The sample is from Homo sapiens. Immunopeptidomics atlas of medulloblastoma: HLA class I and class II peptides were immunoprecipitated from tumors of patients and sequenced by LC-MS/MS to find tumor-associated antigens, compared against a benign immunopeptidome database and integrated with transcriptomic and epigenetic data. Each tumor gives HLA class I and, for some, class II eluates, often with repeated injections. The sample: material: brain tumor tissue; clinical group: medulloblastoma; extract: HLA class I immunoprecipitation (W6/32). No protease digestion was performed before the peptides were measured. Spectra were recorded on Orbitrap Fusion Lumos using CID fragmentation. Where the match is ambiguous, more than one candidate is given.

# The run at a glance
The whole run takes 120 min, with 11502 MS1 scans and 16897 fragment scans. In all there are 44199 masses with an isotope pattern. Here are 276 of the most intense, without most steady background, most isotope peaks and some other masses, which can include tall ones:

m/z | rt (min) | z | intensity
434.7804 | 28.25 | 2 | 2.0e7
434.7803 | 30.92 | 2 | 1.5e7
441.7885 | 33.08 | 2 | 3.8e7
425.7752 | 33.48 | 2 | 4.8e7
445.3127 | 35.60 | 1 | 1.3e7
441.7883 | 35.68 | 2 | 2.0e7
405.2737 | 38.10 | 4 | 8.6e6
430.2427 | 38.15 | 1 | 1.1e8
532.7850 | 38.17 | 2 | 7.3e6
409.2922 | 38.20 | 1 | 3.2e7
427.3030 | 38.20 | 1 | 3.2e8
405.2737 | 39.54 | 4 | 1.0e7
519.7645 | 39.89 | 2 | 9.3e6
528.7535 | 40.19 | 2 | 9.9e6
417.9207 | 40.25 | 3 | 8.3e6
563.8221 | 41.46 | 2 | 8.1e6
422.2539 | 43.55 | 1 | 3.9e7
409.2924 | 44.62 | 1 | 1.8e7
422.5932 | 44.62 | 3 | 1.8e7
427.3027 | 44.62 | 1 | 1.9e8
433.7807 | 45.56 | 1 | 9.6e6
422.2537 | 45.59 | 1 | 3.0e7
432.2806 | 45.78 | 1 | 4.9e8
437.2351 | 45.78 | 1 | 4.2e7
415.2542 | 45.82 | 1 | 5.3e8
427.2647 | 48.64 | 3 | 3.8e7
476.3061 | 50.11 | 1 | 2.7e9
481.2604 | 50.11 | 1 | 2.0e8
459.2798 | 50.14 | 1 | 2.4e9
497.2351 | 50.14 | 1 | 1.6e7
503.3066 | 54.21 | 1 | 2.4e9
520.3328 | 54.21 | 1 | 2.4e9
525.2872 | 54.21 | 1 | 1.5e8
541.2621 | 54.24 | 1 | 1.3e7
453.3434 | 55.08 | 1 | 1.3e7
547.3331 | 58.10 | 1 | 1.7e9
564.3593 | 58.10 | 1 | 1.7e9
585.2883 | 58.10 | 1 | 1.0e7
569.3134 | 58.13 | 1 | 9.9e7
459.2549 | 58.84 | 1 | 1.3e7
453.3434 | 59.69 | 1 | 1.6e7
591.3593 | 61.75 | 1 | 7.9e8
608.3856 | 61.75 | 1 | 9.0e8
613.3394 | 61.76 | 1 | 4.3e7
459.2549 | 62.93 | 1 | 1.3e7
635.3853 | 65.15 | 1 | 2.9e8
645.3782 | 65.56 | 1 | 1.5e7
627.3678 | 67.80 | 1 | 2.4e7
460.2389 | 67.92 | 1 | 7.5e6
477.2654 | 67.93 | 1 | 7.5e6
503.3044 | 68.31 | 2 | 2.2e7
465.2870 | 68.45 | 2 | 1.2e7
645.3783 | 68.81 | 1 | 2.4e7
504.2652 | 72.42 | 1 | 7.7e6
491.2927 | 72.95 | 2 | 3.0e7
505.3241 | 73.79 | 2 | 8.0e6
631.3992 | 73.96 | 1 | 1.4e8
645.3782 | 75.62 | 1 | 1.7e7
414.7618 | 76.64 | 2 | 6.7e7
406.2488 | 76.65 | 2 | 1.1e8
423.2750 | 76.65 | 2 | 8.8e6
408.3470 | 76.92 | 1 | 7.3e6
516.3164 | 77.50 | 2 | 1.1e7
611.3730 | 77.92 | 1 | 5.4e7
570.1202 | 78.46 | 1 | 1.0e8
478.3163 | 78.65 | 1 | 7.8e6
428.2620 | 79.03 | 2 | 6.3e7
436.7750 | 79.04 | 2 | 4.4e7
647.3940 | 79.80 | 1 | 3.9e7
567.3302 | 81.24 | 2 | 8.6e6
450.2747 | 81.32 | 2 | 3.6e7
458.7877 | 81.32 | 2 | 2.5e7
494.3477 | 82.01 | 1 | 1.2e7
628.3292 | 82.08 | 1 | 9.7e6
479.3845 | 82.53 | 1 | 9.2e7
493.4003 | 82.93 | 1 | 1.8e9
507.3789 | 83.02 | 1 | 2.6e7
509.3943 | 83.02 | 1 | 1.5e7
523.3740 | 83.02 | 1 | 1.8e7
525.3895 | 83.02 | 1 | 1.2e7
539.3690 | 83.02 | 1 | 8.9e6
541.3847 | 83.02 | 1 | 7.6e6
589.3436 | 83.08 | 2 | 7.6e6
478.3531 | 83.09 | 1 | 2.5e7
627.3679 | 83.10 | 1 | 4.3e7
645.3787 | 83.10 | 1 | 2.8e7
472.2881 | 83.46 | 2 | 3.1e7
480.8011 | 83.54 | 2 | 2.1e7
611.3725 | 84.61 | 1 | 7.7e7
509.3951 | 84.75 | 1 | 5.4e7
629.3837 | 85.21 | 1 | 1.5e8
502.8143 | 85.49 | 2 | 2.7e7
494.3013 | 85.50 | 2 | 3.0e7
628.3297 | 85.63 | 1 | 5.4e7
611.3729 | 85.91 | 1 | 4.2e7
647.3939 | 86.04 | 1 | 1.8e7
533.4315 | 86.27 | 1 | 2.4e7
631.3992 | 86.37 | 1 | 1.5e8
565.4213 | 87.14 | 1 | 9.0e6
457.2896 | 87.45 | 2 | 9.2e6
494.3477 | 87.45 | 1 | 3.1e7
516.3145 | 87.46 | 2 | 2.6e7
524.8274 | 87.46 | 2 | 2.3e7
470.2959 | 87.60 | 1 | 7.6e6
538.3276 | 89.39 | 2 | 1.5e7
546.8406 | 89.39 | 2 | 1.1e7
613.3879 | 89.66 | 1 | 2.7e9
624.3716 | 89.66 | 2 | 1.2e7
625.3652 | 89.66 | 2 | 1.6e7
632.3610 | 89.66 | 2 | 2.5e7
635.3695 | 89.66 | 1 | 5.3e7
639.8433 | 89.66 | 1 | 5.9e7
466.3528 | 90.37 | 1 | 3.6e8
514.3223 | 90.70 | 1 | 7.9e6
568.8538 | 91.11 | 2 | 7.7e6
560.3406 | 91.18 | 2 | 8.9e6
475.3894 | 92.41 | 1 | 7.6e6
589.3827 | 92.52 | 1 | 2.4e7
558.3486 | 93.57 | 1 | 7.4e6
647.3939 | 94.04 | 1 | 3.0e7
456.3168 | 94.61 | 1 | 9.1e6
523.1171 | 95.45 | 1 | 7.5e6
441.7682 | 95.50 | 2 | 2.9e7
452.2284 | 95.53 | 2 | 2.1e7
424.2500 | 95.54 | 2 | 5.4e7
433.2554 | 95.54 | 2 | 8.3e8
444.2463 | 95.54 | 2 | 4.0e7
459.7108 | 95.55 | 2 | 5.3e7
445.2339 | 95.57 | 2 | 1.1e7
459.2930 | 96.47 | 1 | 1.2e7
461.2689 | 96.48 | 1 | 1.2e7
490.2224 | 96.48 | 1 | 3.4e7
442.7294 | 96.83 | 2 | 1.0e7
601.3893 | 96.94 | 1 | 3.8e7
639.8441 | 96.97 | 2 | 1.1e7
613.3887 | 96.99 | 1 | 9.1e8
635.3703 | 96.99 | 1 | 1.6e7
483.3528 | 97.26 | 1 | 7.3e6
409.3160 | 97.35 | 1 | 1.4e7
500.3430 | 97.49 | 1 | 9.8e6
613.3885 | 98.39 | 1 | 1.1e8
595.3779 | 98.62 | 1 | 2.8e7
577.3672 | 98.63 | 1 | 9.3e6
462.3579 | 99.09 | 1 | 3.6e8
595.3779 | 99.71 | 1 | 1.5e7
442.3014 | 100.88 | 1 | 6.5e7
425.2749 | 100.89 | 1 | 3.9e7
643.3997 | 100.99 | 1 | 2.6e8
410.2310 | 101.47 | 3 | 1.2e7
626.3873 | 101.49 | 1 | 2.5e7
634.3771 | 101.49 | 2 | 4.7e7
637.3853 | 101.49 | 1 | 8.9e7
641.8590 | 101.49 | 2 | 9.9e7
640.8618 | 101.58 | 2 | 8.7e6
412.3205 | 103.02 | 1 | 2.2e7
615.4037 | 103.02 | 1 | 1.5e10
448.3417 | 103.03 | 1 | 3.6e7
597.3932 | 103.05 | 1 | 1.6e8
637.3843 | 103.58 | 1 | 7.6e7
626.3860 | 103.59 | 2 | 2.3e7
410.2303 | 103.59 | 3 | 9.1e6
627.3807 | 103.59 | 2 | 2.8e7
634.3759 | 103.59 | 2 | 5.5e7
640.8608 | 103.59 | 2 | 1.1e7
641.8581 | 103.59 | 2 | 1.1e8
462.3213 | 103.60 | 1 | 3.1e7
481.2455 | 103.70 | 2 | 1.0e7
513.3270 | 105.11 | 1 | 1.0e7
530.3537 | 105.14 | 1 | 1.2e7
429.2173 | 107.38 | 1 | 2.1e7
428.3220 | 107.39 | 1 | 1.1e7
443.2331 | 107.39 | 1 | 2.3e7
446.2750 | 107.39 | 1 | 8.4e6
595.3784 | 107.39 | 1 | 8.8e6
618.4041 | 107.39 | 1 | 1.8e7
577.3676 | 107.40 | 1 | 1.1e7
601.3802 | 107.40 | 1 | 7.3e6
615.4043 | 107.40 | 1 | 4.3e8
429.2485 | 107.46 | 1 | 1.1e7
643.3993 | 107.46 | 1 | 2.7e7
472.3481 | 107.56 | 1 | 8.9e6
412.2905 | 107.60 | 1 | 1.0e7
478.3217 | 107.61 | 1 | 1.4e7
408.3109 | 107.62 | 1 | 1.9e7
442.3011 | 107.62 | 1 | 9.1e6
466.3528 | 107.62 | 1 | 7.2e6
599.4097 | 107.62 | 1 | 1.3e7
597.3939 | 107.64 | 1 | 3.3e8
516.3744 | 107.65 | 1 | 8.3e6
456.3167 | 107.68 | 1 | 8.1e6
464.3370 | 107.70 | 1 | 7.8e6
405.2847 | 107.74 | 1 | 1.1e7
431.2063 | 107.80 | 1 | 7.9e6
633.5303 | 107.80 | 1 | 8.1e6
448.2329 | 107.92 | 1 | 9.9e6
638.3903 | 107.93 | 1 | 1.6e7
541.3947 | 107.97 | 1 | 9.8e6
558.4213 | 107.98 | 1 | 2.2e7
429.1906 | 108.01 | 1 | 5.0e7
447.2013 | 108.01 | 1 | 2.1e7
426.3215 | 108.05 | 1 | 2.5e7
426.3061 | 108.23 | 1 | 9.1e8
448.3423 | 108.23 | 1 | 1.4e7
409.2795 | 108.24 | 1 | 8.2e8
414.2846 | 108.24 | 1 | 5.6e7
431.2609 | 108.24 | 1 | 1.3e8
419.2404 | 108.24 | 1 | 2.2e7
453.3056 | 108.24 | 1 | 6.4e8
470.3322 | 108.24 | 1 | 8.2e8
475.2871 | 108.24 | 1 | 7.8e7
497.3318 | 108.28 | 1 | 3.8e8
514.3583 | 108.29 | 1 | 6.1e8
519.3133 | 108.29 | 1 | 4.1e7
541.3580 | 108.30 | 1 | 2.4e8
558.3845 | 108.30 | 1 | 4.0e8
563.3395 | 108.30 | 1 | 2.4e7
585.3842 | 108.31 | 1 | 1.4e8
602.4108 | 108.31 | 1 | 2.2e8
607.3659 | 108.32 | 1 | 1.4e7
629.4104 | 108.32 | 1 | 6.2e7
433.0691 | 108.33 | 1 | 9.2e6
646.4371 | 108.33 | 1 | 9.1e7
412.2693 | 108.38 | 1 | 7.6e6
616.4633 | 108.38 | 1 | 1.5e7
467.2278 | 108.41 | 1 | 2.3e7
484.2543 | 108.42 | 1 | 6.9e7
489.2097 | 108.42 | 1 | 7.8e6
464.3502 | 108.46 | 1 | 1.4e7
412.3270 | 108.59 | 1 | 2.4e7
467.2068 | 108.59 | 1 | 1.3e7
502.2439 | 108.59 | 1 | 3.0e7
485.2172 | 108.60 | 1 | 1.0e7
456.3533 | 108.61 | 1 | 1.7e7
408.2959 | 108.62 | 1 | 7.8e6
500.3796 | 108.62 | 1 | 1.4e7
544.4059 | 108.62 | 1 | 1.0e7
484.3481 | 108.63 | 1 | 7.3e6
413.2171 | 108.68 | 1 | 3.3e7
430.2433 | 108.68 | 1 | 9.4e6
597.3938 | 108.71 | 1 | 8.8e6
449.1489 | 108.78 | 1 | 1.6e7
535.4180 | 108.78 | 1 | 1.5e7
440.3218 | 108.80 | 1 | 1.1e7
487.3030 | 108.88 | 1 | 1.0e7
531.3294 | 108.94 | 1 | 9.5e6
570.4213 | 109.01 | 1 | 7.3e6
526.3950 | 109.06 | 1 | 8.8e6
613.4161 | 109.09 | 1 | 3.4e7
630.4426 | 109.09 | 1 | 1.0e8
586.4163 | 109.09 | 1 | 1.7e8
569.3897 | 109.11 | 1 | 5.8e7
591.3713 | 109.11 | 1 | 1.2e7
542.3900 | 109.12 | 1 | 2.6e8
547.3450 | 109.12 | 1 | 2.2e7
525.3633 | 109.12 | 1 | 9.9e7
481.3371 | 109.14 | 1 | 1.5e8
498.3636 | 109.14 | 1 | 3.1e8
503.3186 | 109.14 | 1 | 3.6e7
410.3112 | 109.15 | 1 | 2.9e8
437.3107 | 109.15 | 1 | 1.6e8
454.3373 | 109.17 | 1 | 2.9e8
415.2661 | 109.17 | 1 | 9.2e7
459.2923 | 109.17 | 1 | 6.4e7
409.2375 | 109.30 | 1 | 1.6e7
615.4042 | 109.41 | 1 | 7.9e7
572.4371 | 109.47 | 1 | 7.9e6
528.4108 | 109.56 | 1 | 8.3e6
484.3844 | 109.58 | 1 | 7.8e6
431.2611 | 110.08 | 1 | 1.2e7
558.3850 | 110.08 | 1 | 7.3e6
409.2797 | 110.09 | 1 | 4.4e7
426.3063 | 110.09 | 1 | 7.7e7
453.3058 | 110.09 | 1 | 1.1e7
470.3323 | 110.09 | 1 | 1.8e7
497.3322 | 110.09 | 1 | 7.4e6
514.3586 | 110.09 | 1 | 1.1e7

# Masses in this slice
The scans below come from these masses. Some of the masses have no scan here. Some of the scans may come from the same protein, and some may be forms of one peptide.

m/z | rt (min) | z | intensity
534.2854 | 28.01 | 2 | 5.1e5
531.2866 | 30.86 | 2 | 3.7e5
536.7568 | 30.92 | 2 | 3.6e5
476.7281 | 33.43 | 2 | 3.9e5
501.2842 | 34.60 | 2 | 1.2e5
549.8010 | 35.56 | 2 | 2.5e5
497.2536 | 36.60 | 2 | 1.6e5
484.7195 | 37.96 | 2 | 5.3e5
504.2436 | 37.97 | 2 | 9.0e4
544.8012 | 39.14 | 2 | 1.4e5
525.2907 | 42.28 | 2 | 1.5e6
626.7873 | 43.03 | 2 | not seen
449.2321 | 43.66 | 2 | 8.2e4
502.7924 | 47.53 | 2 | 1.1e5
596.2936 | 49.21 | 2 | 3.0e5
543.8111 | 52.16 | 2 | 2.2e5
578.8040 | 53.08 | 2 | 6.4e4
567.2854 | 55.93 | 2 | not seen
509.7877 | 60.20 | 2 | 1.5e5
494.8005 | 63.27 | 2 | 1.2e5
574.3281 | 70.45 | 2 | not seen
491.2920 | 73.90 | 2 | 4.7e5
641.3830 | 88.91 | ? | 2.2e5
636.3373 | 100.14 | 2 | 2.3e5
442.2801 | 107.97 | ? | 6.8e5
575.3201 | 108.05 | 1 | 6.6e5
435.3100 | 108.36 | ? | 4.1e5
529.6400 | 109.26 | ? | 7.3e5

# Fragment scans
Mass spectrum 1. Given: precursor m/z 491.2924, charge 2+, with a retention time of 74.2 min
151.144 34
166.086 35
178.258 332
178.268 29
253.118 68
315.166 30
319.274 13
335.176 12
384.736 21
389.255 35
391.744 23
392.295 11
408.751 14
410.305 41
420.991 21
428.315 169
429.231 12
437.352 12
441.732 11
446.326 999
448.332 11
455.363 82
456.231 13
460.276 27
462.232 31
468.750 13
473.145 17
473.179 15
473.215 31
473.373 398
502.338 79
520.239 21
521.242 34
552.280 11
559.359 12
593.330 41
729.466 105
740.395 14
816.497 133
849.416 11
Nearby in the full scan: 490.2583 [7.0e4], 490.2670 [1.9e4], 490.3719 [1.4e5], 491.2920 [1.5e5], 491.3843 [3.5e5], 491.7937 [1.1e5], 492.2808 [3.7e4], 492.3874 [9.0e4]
ID: KLFIGGLSF
Match probability: 99%
Annotation: b(8) 816.497; b(7) 729.466; b(4) 502.338; y(2) 253.118; y(6) 593.330; y(1) 166.086; b(3) 389.255; y(5)-H2O 462.232; y(7) 740.395; b(8)++ 408.751; b(5) 559.359

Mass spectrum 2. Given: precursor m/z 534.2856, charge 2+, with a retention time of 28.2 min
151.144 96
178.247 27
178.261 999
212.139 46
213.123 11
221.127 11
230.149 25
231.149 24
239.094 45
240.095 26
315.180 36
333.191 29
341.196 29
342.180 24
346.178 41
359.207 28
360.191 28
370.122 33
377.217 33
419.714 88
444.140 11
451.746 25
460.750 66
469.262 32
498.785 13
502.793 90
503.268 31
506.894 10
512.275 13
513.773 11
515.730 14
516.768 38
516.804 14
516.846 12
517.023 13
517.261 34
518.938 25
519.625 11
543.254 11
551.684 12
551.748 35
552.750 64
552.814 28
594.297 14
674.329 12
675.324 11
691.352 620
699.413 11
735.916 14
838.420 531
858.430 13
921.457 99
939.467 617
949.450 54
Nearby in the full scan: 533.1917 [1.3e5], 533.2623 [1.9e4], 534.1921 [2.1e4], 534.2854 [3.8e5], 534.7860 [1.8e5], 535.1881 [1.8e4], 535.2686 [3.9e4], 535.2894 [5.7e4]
ID: KTFPNRTGF
Match probability: 99%
Annotation: y(6) 691.352; y(8) 939.467; y(7) 838.420; y(8)-H2O 921.457; y(7)++ 419.714; b(2)-H2O 212.139; y(6)++ 346.178; b(3) 377.217; b(3)-NH3 360.191; b(3)-H2O 359.207; b(2) 230.149; b(8)++ 451.746; y(5) 594.297; y(6)-NH3 674.329; b(2)-NH3 213.123

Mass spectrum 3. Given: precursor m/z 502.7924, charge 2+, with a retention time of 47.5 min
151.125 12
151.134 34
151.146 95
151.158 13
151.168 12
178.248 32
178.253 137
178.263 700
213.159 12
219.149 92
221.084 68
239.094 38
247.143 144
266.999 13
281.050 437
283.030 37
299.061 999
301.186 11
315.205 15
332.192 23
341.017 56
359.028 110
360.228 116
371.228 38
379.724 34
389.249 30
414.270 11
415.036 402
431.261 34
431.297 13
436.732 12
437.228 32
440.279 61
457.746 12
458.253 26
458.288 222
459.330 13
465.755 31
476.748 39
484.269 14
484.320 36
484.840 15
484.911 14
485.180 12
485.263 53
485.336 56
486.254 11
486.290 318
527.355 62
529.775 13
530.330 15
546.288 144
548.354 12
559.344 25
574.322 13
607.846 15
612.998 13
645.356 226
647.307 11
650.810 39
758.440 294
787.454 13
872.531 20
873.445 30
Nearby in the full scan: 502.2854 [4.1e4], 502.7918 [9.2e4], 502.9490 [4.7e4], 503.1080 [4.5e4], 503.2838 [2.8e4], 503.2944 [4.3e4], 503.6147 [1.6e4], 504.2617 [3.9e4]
ID: VFIVDVKAN
Match probability: 99%
Annotation: y(7) 758.440; y(6) 645.356; b(2) 247.143; y(5) 546.288; b(3) 360.228; a(2) 219.149; y(7)++ 379.724; y(4) 431.261; y(3) 332.192; b(8) 872.531; b(5) 574.322

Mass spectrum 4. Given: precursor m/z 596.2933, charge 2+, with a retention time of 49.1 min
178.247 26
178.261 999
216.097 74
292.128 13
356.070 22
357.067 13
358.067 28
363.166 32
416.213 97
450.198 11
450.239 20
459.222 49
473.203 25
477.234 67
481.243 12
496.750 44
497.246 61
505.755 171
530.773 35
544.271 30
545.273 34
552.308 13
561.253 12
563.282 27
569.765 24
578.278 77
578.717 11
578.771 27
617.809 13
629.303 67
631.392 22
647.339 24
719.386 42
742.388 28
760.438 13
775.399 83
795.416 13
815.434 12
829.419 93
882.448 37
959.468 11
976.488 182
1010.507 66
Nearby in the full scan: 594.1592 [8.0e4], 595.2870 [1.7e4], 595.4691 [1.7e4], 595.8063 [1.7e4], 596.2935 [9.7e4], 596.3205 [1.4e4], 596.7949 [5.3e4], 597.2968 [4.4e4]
ID: SQFSIRYQY
Match probability: 99%
Annotation: y(7) 976.488; b(8)++ 505.755; y(6) 829.419; b(2) 216.097; y(4) 629.303; b(8) 1010.507; b(8)-NH3++ 497.246; b(8)-H2O++ 496.750; b(6) 719.386; b(7) 882.448; b(5)-H2O 545.273; b(3) 363.166; y(5) 742.388; b(5) 563.282; y(3) 473.203; y(2)-H2O 292.128; y(7)-NH3 959.468; b(4) 450.198
Likely interfering peptide: FVELGTQPATQ (2+), giving y(4) 416.213; y(5) 544.271; b(6) 647.339; b(7) 775.399

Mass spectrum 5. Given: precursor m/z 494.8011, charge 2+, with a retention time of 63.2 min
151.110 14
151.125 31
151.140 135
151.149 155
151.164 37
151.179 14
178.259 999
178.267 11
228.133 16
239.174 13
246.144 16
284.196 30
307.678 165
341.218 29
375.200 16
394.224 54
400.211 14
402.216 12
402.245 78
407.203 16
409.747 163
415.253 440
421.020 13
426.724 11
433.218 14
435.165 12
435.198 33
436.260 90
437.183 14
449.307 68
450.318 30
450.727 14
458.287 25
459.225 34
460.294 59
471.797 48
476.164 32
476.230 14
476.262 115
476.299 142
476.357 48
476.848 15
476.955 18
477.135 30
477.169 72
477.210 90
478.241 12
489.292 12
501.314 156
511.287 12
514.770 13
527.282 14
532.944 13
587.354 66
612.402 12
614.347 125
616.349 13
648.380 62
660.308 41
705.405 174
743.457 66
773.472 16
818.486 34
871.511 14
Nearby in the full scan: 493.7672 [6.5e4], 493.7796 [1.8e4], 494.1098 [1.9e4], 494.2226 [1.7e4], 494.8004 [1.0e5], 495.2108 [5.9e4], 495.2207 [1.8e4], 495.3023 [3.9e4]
ID: GLLGFVRQV
Match probability: 99%
Annotation: y(6) 705.405; y(7)++ 409.747; y(4) 501.314; b(8)++ 436.260; y(3) 402.245; b(7) 743.457; b(6) 587.354; y(5) 648.380; y(7) 818.486; b(3) 284.196; b(4) 341.218; y(2)-H2O 228.133; y(2) 246.144; b(8) 871.511

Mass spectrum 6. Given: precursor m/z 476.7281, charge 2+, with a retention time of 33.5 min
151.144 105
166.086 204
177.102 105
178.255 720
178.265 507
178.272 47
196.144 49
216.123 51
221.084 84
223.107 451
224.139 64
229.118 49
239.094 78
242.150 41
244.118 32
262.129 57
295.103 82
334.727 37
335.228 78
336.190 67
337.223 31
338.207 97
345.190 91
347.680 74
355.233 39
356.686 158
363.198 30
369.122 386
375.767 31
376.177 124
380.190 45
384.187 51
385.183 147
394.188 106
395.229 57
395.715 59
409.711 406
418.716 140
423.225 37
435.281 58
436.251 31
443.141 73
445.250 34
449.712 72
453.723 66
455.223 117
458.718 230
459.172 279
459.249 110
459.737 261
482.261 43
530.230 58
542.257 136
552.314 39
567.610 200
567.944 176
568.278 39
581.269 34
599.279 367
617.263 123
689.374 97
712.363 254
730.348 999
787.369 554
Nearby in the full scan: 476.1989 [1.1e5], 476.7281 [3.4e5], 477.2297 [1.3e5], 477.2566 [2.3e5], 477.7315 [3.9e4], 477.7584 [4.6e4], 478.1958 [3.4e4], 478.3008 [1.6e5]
ID: GRDGGSSLGF
Match probability: 90%
Annotation: b(8) 730.348; b(9) 787.369; y(2) 223.107; y(1) 166.086; b(9)-H2O++ 385.183; b(7) 617.263; b(9)++ 394.188; y(3) 336.190; b(6) 530.230; y(4) 423.225

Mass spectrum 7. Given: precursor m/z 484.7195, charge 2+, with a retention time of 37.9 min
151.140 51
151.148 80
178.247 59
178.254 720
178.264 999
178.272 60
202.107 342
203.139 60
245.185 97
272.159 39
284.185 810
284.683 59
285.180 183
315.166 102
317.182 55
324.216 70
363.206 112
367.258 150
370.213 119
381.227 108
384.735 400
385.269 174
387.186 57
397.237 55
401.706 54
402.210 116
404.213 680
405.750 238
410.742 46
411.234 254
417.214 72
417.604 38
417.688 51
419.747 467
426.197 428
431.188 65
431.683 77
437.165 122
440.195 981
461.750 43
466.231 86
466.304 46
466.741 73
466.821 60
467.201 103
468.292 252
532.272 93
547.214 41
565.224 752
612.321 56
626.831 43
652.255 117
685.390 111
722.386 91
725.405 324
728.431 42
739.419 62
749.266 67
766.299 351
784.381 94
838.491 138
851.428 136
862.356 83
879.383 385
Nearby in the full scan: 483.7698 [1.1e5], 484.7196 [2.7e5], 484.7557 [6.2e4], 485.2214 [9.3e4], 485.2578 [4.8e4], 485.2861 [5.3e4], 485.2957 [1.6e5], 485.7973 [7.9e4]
ID: SSDFQSNIA
Match probability: 99%
Annotation: b(5) 565.224; y(4) 404.213; b(8) 879.383; b(7) 766.299; b(4) 437.165; b(6) 652.255; int. SNI 315.166; y(5) 532.272; b(8)-NH3 862.356; b(7)-NH3 749.266; y(2) 203.139; y(4)-NH3 387.186; y(3) 317.182; b(5)-H2O 547.214

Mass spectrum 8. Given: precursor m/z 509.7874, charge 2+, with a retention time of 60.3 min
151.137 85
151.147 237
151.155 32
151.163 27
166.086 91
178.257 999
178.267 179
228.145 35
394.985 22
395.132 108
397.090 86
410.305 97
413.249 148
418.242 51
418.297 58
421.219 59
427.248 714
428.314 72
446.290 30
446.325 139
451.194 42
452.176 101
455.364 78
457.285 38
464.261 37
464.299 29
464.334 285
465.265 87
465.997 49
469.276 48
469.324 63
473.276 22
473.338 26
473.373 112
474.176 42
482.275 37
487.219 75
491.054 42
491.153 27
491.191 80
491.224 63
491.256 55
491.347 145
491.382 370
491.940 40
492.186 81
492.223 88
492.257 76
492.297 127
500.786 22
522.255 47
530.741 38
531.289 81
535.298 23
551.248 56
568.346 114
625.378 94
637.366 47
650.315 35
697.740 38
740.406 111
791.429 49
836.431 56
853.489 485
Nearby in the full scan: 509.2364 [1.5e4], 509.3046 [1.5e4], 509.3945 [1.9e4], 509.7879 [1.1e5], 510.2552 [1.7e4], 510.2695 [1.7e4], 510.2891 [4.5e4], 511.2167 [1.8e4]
ID: ARLGVQDLF
Match probability: 99%
Annotation: b(8)++ 427.248; b(8) 853.489; b(7) 740.406; b(6) 625.378; y(1) 166.086; y(8)-H2O++ 465.265; b(8)-H2O++ 418.242; y(7) 791.429; y(4) 522.255; b(2) 228.145; precursor-H2O++ 500.786
Likely interfering peptide: NVGVVVFGND (2+), giving y(4) 452.176; b(5) 469.276; y(5) 551.248; b(6) 568.346; y(6) 650.315

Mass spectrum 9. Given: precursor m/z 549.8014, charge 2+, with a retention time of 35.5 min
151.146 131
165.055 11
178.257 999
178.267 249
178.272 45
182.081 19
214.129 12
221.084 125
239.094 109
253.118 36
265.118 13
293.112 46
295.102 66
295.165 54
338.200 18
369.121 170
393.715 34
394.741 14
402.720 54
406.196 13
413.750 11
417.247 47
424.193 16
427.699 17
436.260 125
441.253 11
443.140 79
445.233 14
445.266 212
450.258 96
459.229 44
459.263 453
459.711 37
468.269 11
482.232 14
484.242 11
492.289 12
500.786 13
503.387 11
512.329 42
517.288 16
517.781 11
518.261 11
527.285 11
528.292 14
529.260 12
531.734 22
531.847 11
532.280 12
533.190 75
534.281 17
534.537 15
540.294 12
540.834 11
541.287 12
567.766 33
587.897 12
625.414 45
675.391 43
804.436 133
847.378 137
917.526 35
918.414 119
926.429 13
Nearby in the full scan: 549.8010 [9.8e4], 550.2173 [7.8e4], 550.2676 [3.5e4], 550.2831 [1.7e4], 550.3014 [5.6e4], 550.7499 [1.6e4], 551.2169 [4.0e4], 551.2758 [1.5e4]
ID: GRKGIYEIY
Match probability: 99%
Annotation: b(8)++ 459.263; b(7) 804.436; b(8)-H2O++ 450.258; y(2) 295.165; b(7)++ 402.720; b(6) 675.391; b(5) 512.329; b(8) 917.526; b(7)-H2O++ 393.715; y(1) 182.081; b(6)++ 338.200; y(3)-H2O 406.196; precursor-NH3++ 541.287; b(2) 214.129

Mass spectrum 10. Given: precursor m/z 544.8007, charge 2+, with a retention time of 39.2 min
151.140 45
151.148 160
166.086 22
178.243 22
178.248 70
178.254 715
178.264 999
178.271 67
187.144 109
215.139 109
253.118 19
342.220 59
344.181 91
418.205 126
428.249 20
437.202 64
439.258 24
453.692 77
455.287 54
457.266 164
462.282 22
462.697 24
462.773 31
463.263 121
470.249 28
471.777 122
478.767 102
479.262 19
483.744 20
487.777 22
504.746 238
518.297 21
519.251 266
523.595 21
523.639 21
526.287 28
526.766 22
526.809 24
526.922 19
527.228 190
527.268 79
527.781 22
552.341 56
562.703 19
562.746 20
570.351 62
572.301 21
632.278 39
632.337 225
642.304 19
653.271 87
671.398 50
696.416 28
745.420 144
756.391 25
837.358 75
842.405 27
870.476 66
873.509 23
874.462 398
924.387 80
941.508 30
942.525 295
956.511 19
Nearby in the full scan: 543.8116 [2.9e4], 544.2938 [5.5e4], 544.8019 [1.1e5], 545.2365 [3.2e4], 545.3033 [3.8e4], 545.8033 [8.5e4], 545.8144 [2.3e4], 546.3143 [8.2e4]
ID: TIEIITDRQ
Match probability: 99%
Annotation: y(7) 874.462; b(8) 942.525; y(4) 519.251; y(5) 632.337; b(4) 457.266; y(6) 745.420; y(3) 418.205; b(2) 215.139; a(2) 187.144; b(3) 344.181; b(5) 570.351; b(5)-H2O 552.341; b(6) 671.398; b(4)-H2O 439.258
Likely interfering peptide: RM(ox)FSDPSSF (2+), giving y(1) 166.086; y(2) 253.118; y(4) 437.202; b(5) 653.271; b(7) 837.358; b(8) 924.387

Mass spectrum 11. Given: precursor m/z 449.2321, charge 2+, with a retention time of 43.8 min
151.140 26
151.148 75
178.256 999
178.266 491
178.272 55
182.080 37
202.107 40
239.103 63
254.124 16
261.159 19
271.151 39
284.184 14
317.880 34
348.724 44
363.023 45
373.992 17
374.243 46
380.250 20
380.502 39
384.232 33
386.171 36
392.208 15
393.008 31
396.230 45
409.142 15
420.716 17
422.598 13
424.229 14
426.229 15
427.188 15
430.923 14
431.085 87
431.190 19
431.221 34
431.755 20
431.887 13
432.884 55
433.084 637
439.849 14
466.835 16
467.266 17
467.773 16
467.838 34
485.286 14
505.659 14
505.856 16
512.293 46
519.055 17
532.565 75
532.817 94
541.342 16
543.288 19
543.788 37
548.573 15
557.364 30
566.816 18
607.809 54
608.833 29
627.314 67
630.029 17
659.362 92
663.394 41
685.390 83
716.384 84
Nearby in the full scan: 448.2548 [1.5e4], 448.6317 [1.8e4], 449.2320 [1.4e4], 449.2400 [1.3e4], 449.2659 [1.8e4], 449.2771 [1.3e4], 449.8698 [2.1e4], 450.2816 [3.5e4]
ID: NRIGAFGY
Match probability: 90%
Annotation: b(6) 659.362; b(7) 716.384; y(6) 627.314; y(2) 239.103; b(5) 512.293; b(2) 271.151; y(1) 182.080; y(3) 386.171; b(3) 384.232; b(2)-NH3 254.124; y(7)++ 392.208; b(4)-NH3 424.229

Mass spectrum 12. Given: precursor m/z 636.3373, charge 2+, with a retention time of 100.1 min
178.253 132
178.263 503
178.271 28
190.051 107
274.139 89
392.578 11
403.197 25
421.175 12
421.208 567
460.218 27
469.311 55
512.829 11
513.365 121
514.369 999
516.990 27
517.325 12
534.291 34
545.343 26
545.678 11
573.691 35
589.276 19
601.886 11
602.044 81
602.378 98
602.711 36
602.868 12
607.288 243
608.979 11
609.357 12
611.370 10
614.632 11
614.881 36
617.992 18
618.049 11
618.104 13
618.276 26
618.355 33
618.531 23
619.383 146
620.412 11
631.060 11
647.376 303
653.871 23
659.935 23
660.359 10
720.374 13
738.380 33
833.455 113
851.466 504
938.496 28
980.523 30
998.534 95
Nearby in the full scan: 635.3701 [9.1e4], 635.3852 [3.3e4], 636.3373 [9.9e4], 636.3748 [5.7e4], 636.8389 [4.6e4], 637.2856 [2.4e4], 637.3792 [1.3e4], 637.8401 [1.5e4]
ID: SVFSGFLIFPSA
Match probability: 99%
Annotation: b(4) 421.208; b(8) 851.466; y(6) 647.376; b(6)-H2O 607.288; b(8)-H2O 833.455; b(9) 998.534; y(3) 274.139; y(5) 534.291; b(7) 738.380; b(9)-H2O 980.523; y(9) 938.496; b(5)-H2O 460.218; b(4)-H2O 403.197; b(7)-H2O 720.374

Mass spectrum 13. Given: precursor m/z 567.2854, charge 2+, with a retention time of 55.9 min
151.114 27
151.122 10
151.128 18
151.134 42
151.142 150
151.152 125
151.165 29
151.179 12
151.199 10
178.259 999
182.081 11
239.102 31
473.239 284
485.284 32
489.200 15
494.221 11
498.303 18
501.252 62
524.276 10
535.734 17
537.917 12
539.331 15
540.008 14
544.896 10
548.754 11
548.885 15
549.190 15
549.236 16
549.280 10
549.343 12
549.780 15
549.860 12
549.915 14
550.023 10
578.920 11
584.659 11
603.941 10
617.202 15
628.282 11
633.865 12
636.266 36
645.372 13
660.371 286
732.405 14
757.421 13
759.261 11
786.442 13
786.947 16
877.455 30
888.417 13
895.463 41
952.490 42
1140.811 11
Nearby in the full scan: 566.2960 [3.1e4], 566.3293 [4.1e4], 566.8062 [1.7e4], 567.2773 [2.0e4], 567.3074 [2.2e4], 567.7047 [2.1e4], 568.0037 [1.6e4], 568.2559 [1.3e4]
ID: ERVLFSYGY
Match probability: 90%
Annotation: b(8) 952.490; b(7) 895.463; y(5) 636.266; y(2) 239.102; b(7)-H2O 877.455; b(4) 498.303; y(4) 489.200; b(6) 732.405; b(5) 645.372; y(1) 182.081

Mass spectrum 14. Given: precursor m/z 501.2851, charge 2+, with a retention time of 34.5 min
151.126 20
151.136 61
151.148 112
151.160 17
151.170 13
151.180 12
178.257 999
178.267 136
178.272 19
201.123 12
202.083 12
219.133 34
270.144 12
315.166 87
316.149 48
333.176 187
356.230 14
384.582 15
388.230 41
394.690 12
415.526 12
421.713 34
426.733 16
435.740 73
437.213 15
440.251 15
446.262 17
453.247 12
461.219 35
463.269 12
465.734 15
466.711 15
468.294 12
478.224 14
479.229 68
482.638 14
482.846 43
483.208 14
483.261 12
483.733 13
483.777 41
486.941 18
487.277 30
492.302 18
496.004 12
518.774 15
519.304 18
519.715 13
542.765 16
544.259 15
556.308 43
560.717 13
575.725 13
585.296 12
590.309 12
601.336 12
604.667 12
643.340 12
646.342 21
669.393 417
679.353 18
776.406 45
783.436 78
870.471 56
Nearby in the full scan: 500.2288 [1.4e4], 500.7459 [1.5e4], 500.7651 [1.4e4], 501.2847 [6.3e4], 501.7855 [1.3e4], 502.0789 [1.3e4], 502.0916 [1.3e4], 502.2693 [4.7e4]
ID: KVQEAINSL
Match probability: 99%
Annotation: b(6) 669.393; y(3) 333.176; y(3)-H2O 315.166; b(7) 783.436; b(8)++ 435.740; b(8) 870.471; y(3)-NH3 316.149; b(5) 556.308; y(2) 219.133; y(6) 646.342; y(4) 446.262; b(8)-H2O++ 426.733; b(3) 356.230; y(2)-H2O 201.123; b(5)-NH3++ 270.144

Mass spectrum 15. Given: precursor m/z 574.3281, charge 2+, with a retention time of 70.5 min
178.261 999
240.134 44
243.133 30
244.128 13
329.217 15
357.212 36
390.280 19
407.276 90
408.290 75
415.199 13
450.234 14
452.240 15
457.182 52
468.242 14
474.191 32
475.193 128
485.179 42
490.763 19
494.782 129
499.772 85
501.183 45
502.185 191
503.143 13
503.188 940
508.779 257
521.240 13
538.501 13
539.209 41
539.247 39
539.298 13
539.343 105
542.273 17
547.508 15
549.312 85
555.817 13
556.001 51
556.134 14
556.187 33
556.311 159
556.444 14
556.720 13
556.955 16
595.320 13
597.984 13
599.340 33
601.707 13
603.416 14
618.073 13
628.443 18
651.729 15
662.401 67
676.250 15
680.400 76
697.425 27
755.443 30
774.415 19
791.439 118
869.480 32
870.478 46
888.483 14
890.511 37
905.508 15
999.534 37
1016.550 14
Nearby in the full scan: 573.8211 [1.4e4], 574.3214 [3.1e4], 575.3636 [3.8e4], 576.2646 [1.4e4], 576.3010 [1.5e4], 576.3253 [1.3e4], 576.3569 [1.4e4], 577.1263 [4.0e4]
ID: GSLVEIRNFL
Match probability: 99%
Annotation: b(9)++ 508.779; y(6) 791.439; b(9)-H2O++ 499.772; y(4) 549.312; y(5) 662.401; b(3)-H2O 240.134; b(9)-NH3 999.534; y(7) 890.511; b(4) 357.212; b(6) 599.340; b(8) 869.480; b(7) 755.443; y(6)-NH3 774.415; a(4) 329.217; b(9) 1016.550; b(5)-H2O 468.242

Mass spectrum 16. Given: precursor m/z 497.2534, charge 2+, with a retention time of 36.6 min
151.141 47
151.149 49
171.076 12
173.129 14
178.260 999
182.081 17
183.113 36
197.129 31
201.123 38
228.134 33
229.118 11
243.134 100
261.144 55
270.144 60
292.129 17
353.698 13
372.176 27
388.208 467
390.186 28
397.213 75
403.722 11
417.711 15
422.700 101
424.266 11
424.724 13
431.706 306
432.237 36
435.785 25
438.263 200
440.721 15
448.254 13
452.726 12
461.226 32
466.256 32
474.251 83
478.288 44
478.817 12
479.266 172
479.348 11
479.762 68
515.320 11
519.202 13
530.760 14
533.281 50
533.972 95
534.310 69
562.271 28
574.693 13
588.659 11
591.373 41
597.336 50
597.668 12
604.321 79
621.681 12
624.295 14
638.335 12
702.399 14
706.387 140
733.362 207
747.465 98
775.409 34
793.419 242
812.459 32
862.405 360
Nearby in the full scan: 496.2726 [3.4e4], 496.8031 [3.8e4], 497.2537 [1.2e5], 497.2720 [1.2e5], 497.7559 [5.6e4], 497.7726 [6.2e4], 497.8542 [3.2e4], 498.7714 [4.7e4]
ID: GRFATAEEI
Match probability: 99%
Annotation: b(8) 862.405; b(8)++ 431.706; b(7) 733.362; b(8)-H2O++ 422.700; y(2)-H2O 243.134; b(6) 604.321; y(2) 261.144; b(5) 533.281; b(4) 432.237; y(4) 461.226; y(5) 562.271; y(3) 390.186; y(3)-H2O 372.176

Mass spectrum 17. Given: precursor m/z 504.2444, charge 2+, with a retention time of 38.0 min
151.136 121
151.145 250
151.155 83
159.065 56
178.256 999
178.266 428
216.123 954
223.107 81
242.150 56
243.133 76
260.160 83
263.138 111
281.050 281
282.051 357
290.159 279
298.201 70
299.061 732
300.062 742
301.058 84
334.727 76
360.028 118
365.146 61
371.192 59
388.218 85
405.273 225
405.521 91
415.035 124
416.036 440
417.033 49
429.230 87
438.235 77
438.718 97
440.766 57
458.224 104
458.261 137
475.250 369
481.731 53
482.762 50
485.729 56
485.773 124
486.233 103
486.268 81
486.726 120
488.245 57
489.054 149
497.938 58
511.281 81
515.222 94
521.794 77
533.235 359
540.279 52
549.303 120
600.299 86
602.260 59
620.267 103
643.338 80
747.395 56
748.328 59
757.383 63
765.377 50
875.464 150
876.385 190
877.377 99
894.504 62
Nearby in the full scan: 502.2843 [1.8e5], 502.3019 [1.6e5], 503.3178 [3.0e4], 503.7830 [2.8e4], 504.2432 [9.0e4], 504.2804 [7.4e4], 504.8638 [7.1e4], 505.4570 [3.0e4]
ID: SYGGPASQQL
Match probability: 99%
Annotation: y(4) 475.250; b(6) 533.235; b(9) 876.385; y(4)-NH3 458.224; b(7) 620.267; b(6)-H2O 515.222; y(3) 388.218; y(2) 260.160; a(2) 223.107; y(6) 643.338; y(2)-NH3 243.133; y(8) 757.383; b(4) 365.146; y(3)-NH3 371.192; b(7)-H2O 602.260; b(8) 748.328; y(2)-H2O 242.150

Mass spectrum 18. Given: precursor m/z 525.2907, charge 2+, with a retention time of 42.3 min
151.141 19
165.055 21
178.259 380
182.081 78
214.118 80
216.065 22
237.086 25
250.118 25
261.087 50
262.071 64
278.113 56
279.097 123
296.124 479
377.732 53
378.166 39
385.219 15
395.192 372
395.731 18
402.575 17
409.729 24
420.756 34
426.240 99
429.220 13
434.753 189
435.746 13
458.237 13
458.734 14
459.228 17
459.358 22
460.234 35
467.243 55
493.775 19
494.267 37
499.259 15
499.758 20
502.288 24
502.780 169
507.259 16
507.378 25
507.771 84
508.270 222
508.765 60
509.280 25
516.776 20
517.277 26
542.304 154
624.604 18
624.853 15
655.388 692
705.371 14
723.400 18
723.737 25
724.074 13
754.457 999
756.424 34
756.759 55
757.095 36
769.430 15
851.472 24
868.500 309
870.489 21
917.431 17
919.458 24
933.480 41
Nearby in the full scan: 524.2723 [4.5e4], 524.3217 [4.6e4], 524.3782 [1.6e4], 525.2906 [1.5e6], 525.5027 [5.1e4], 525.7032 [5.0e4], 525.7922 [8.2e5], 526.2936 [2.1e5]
ID: GRTNLIVNY
Match probability: 99%
Annotation: b(7) 754.457; b(6) 655.388; y(2) 296.124; y(3) 395.192; b(8) 868.500; b(8)++ 434.753; b(5) 542.304; y(2)-NH3 279.097; b(8)-NH3++ 426.240; int. VN 214.118; y(1) 182.081; y(2)-H2O 278.113; b(7)++ 377.732; y(3)-NH3 378.166; b(8)-NH3 851.472; precursor-NH3++ 516.776; b(4) 429.220

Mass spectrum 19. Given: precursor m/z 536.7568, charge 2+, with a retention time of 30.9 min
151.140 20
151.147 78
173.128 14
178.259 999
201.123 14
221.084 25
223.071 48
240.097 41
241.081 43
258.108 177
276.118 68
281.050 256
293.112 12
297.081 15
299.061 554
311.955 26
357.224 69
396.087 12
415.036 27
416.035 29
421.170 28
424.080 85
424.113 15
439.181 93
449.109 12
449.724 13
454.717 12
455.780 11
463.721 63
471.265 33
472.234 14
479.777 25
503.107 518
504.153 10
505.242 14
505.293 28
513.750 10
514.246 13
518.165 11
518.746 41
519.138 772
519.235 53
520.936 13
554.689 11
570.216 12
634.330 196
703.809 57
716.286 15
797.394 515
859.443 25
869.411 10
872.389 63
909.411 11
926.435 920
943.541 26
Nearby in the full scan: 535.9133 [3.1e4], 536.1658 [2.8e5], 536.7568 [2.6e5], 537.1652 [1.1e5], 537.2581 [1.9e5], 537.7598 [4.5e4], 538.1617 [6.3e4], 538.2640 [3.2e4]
ID: SLRNYYEQ
Match probability: 99%
Annotation: b(7) 926.435; b(6) 797.394; b(5) 634.330; y(2)-H2O 258.108; y(3) 439.181; b(3) 357.224; y(2) 276.118; y(6) 872.389; b(7)++ 463.721; b(4) 471.265; y(3)-H2O 421.170; y(5) 716.286; b(2) 201.123; a(2) 173.128; int. NYYE 570.216; b(7)-H2O++ 454.717; b(7)-NH3 909.411

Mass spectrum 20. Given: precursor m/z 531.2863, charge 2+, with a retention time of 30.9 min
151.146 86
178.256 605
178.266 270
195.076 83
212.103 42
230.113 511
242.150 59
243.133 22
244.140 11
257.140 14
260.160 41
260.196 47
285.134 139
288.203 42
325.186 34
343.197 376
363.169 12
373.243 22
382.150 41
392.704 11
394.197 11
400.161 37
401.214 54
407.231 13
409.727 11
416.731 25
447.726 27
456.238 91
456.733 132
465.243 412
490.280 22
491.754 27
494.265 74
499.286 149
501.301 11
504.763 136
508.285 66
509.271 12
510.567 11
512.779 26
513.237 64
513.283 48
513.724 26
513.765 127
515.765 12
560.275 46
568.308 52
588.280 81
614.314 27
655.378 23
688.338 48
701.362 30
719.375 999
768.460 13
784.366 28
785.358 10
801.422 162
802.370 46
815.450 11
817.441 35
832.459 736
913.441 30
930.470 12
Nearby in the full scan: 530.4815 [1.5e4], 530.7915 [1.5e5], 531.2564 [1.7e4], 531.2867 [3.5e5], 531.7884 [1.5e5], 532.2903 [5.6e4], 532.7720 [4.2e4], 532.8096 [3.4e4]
ID: TQLPQSM(ox)KI
Match probability: 99%
Annotation: y(6) 719.375; y(7) 832.459; b(2) 230.113; b(3) 343.197; precursor-CH4SO++ 499.286; b(8)-H2O++ 456.733; int. PQSM(ox)K 588.280; y(4) 494.265; int. QL 242.150; b(5) 568.308; y(2) 260.196; b(7) 802.370; b(2)-H2O 212.103; b(3)-H2O 325.186; y(6)-H2O 701.362; b(8)-NH3 913.441; b(7)-H2O 784.366; y(7)++ 416.731; y(6)-CH4SO 655.378; y(3) 407.231; y(7)-CH4SO 768.460; int. SM(ox)K 363.169; b(8) 930.470

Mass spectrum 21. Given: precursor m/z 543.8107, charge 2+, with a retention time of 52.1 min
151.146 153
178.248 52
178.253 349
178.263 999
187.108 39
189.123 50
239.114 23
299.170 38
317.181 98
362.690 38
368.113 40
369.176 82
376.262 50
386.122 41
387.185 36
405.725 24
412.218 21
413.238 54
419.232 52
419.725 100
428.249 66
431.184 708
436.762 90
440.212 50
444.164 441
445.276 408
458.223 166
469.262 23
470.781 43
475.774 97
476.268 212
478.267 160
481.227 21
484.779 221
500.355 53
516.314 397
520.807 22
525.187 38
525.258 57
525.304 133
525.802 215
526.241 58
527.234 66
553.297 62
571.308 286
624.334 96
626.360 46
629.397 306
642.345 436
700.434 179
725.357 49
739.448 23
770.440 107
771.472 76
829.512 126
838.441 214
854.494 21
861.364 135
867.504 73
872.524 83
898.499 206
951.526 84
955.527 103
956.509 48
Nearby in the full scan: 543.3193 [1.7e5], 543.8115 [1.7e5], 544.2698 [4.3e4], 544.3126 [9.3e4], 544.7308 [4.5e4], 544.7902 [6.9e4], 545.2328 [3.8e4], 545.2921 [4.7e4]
ID: DVTAALAKQGL
Match probability: 99%
Annotation: b(7) 642.345; y(4) 445.276; y(5) 516.314; y(6) 629.397; b(6) 571.308; b(9) 898.499; y(7) 700.434; b(5) 458.223; b(10)++ 478.267; b(8) 770.440; b(10) 955.527; y(3) 317.181; b(7)-H2O 624.334; y(9)++ 436.762; y(9) 872.524; b(4)-H2O 369.176; y(8) 771.472; y(4)-NH3 428.249; b(6)-H2O 553.297; b(5)-H2O 440.212; y(2) 189.123; a(2) 187.108; y(3)-H2O 299.170; b(4) 387.185; b(10)-H2O++ 469.262

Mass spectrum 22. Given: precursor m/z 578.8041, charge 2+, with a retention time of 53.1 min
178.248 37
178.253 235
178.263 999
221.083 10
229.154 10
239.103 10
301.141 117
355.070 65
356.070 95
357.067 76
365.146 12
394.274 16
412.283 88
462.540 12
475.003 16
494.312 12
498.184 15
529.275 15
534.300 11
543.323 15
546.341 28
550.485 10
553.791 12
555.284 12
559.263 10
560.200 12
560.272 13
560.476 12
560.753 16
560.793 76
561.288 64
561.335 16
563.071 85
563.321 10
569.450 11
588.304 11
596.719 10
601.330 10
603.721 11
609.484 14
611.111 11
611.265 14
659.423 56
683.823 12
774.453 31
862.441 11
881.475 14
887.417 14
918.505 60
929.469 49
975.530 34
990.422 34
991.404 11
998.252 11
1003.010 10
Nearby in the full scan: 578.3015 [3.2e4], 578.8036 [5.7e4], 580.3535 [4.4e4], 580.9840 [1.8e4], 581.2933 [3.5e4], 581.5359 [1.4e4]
ID: IRYILDGSGY
Match probability: 90%
Annotation: b(8) 918.505; b(5) 659.423; b(9) 975.530; b(6) 774.453; b(4) 546.341; y(5) 498.184; y(6) 611.265; y(8) 887.417; y(4)-H2O 365.146; y(2) 239.103

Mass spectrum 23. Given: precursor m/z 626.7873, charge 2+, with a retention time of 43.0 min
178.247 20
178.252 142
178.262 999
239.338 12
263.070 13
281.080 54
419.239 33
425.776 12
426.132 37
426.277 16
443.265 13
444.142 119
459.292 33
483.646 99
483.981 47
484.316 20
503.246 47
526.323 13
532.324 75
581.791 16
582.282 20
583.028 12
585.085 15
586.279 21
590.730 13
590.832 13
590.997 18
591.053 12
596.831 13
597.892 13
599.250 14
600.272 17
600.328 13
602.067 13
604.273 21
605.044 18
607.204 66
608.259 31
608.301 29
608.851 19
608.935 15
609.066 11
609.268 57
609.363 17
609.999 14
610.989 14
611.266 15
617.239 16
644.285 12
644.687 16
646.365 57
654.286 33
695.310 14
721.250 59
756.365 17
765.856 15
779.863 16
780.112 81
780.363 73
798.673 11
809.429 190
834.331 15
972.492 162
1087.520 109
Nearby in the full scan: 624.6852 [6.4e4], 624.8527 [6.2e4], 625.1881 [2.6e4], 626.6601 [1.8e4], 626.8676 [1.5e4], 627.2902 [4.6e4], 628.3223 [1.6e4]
ID: RVYINYYDM(ox)
Match probability: 99%
Annotation: b(6) 809.429; b(7) 972.492; y(3) 444.142; b(8) 1087.520; b(4) 532.324; y(4) 607.204; y(5) 721.250; b(5) 646.365; y(2) 281.080; y(3)-H2O 426.132; b(3) 419.239; y(6) 834.331; y(2)-H2O 263.070

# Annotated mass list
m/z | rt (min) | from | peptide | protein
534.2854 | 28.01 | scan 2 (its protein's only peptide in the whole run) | KTFPNRTGF | OGFOD1 (rests on one peptide)
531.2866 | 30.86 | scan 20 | TQLPQSM(ox)KI | TRPC4AP
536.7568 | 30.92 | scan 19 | SLRNYYEQ | HNRNPA2B1
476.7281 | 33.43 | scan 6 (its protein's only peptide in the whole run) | GRDGGSSLGF | INSR (rests on one peptide)
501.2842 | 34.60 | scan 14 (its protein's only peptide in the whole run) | KVQEAINSL | CDC123 (rests on one peptide)
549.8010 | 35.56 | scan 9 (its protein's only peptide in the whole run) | GRKGIYEIY | CUL1 (rests on one peptide)
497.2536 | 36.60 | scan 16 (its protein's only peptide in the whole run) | GRFATAEEI | BDH2 (rests on one peptide)
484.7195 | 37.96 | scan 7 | SSDFQSNIA | HNRNPH1
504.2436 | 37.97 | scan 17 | SYGGPASQQL | HNRNPH1 (or a close relative)
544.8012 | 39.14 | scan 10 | TIEIITDRQ | HNRNPA2B1
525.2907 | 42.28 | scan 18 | GRTNLIVNY | ELAVL1
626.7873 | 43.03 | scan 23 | RVYINYYDM(ox) | MIF
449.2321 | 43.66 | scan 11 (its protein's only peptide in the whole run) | NRIGAFGY | RHOA (rests on one peptide)
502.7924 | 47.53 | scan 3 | VFIVDVKAN | RPL23A
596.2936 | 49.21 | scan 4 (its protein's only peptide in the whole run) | SQFSIRYQY | PIK3C2B (rests on one peptide)
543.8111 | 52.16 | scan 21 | DVTAALAKQGL | MAP2
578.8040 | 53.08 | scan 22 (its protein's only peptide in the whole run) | IRYILDGSGY | ADI1 (rests on one peptide)
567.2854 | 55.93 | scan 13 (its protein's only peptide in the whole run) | ERVLFSYGY | PIBF1 (rests on one peptide)
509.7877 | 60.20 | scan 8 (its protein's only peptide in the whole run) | ARLGVQDLF | SERPINB1 (rests on one peptide)
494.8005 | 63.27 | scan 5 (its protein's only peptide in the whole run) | GLLGFVRQV | PTPRM (or a close relative) (rests on one peptide)
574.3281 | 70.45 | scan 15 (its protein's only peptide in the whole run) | GSLVEIRNFL | RPL9 (rests on one peptide)
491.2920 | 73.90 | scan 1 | KLFIGGLSF | HNRNPA2B1 (or a close relative)
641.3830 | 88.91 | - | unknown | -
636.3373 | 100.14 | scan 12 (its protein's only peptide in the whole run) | SVFSGFLIFPSA | C1QA (rests on one peptide)
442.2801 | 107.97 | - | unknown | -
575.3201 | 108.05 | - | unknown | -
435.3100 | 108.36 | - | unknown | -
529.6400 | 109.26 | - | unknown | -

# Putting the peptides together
- Scans 1, 10 and 19: 3 peptides of Heterogeneous nuclear ribonucleoproteins A2/B1 (HNRNPA2B1, P22626). These scans cover residues 22-30, 36-43 and 140-148 of its 353 residues. 1 of the peptides could also come from a close relative.
- Scans 7 and 17: 2 peptides of Heterogeneous nuclear ribonucleoprotein H (HNRNPH1, P31943). These scans cover residues 407-416 and 441-449 of its 449 residues. 1 of the peptides could also come from a close relative.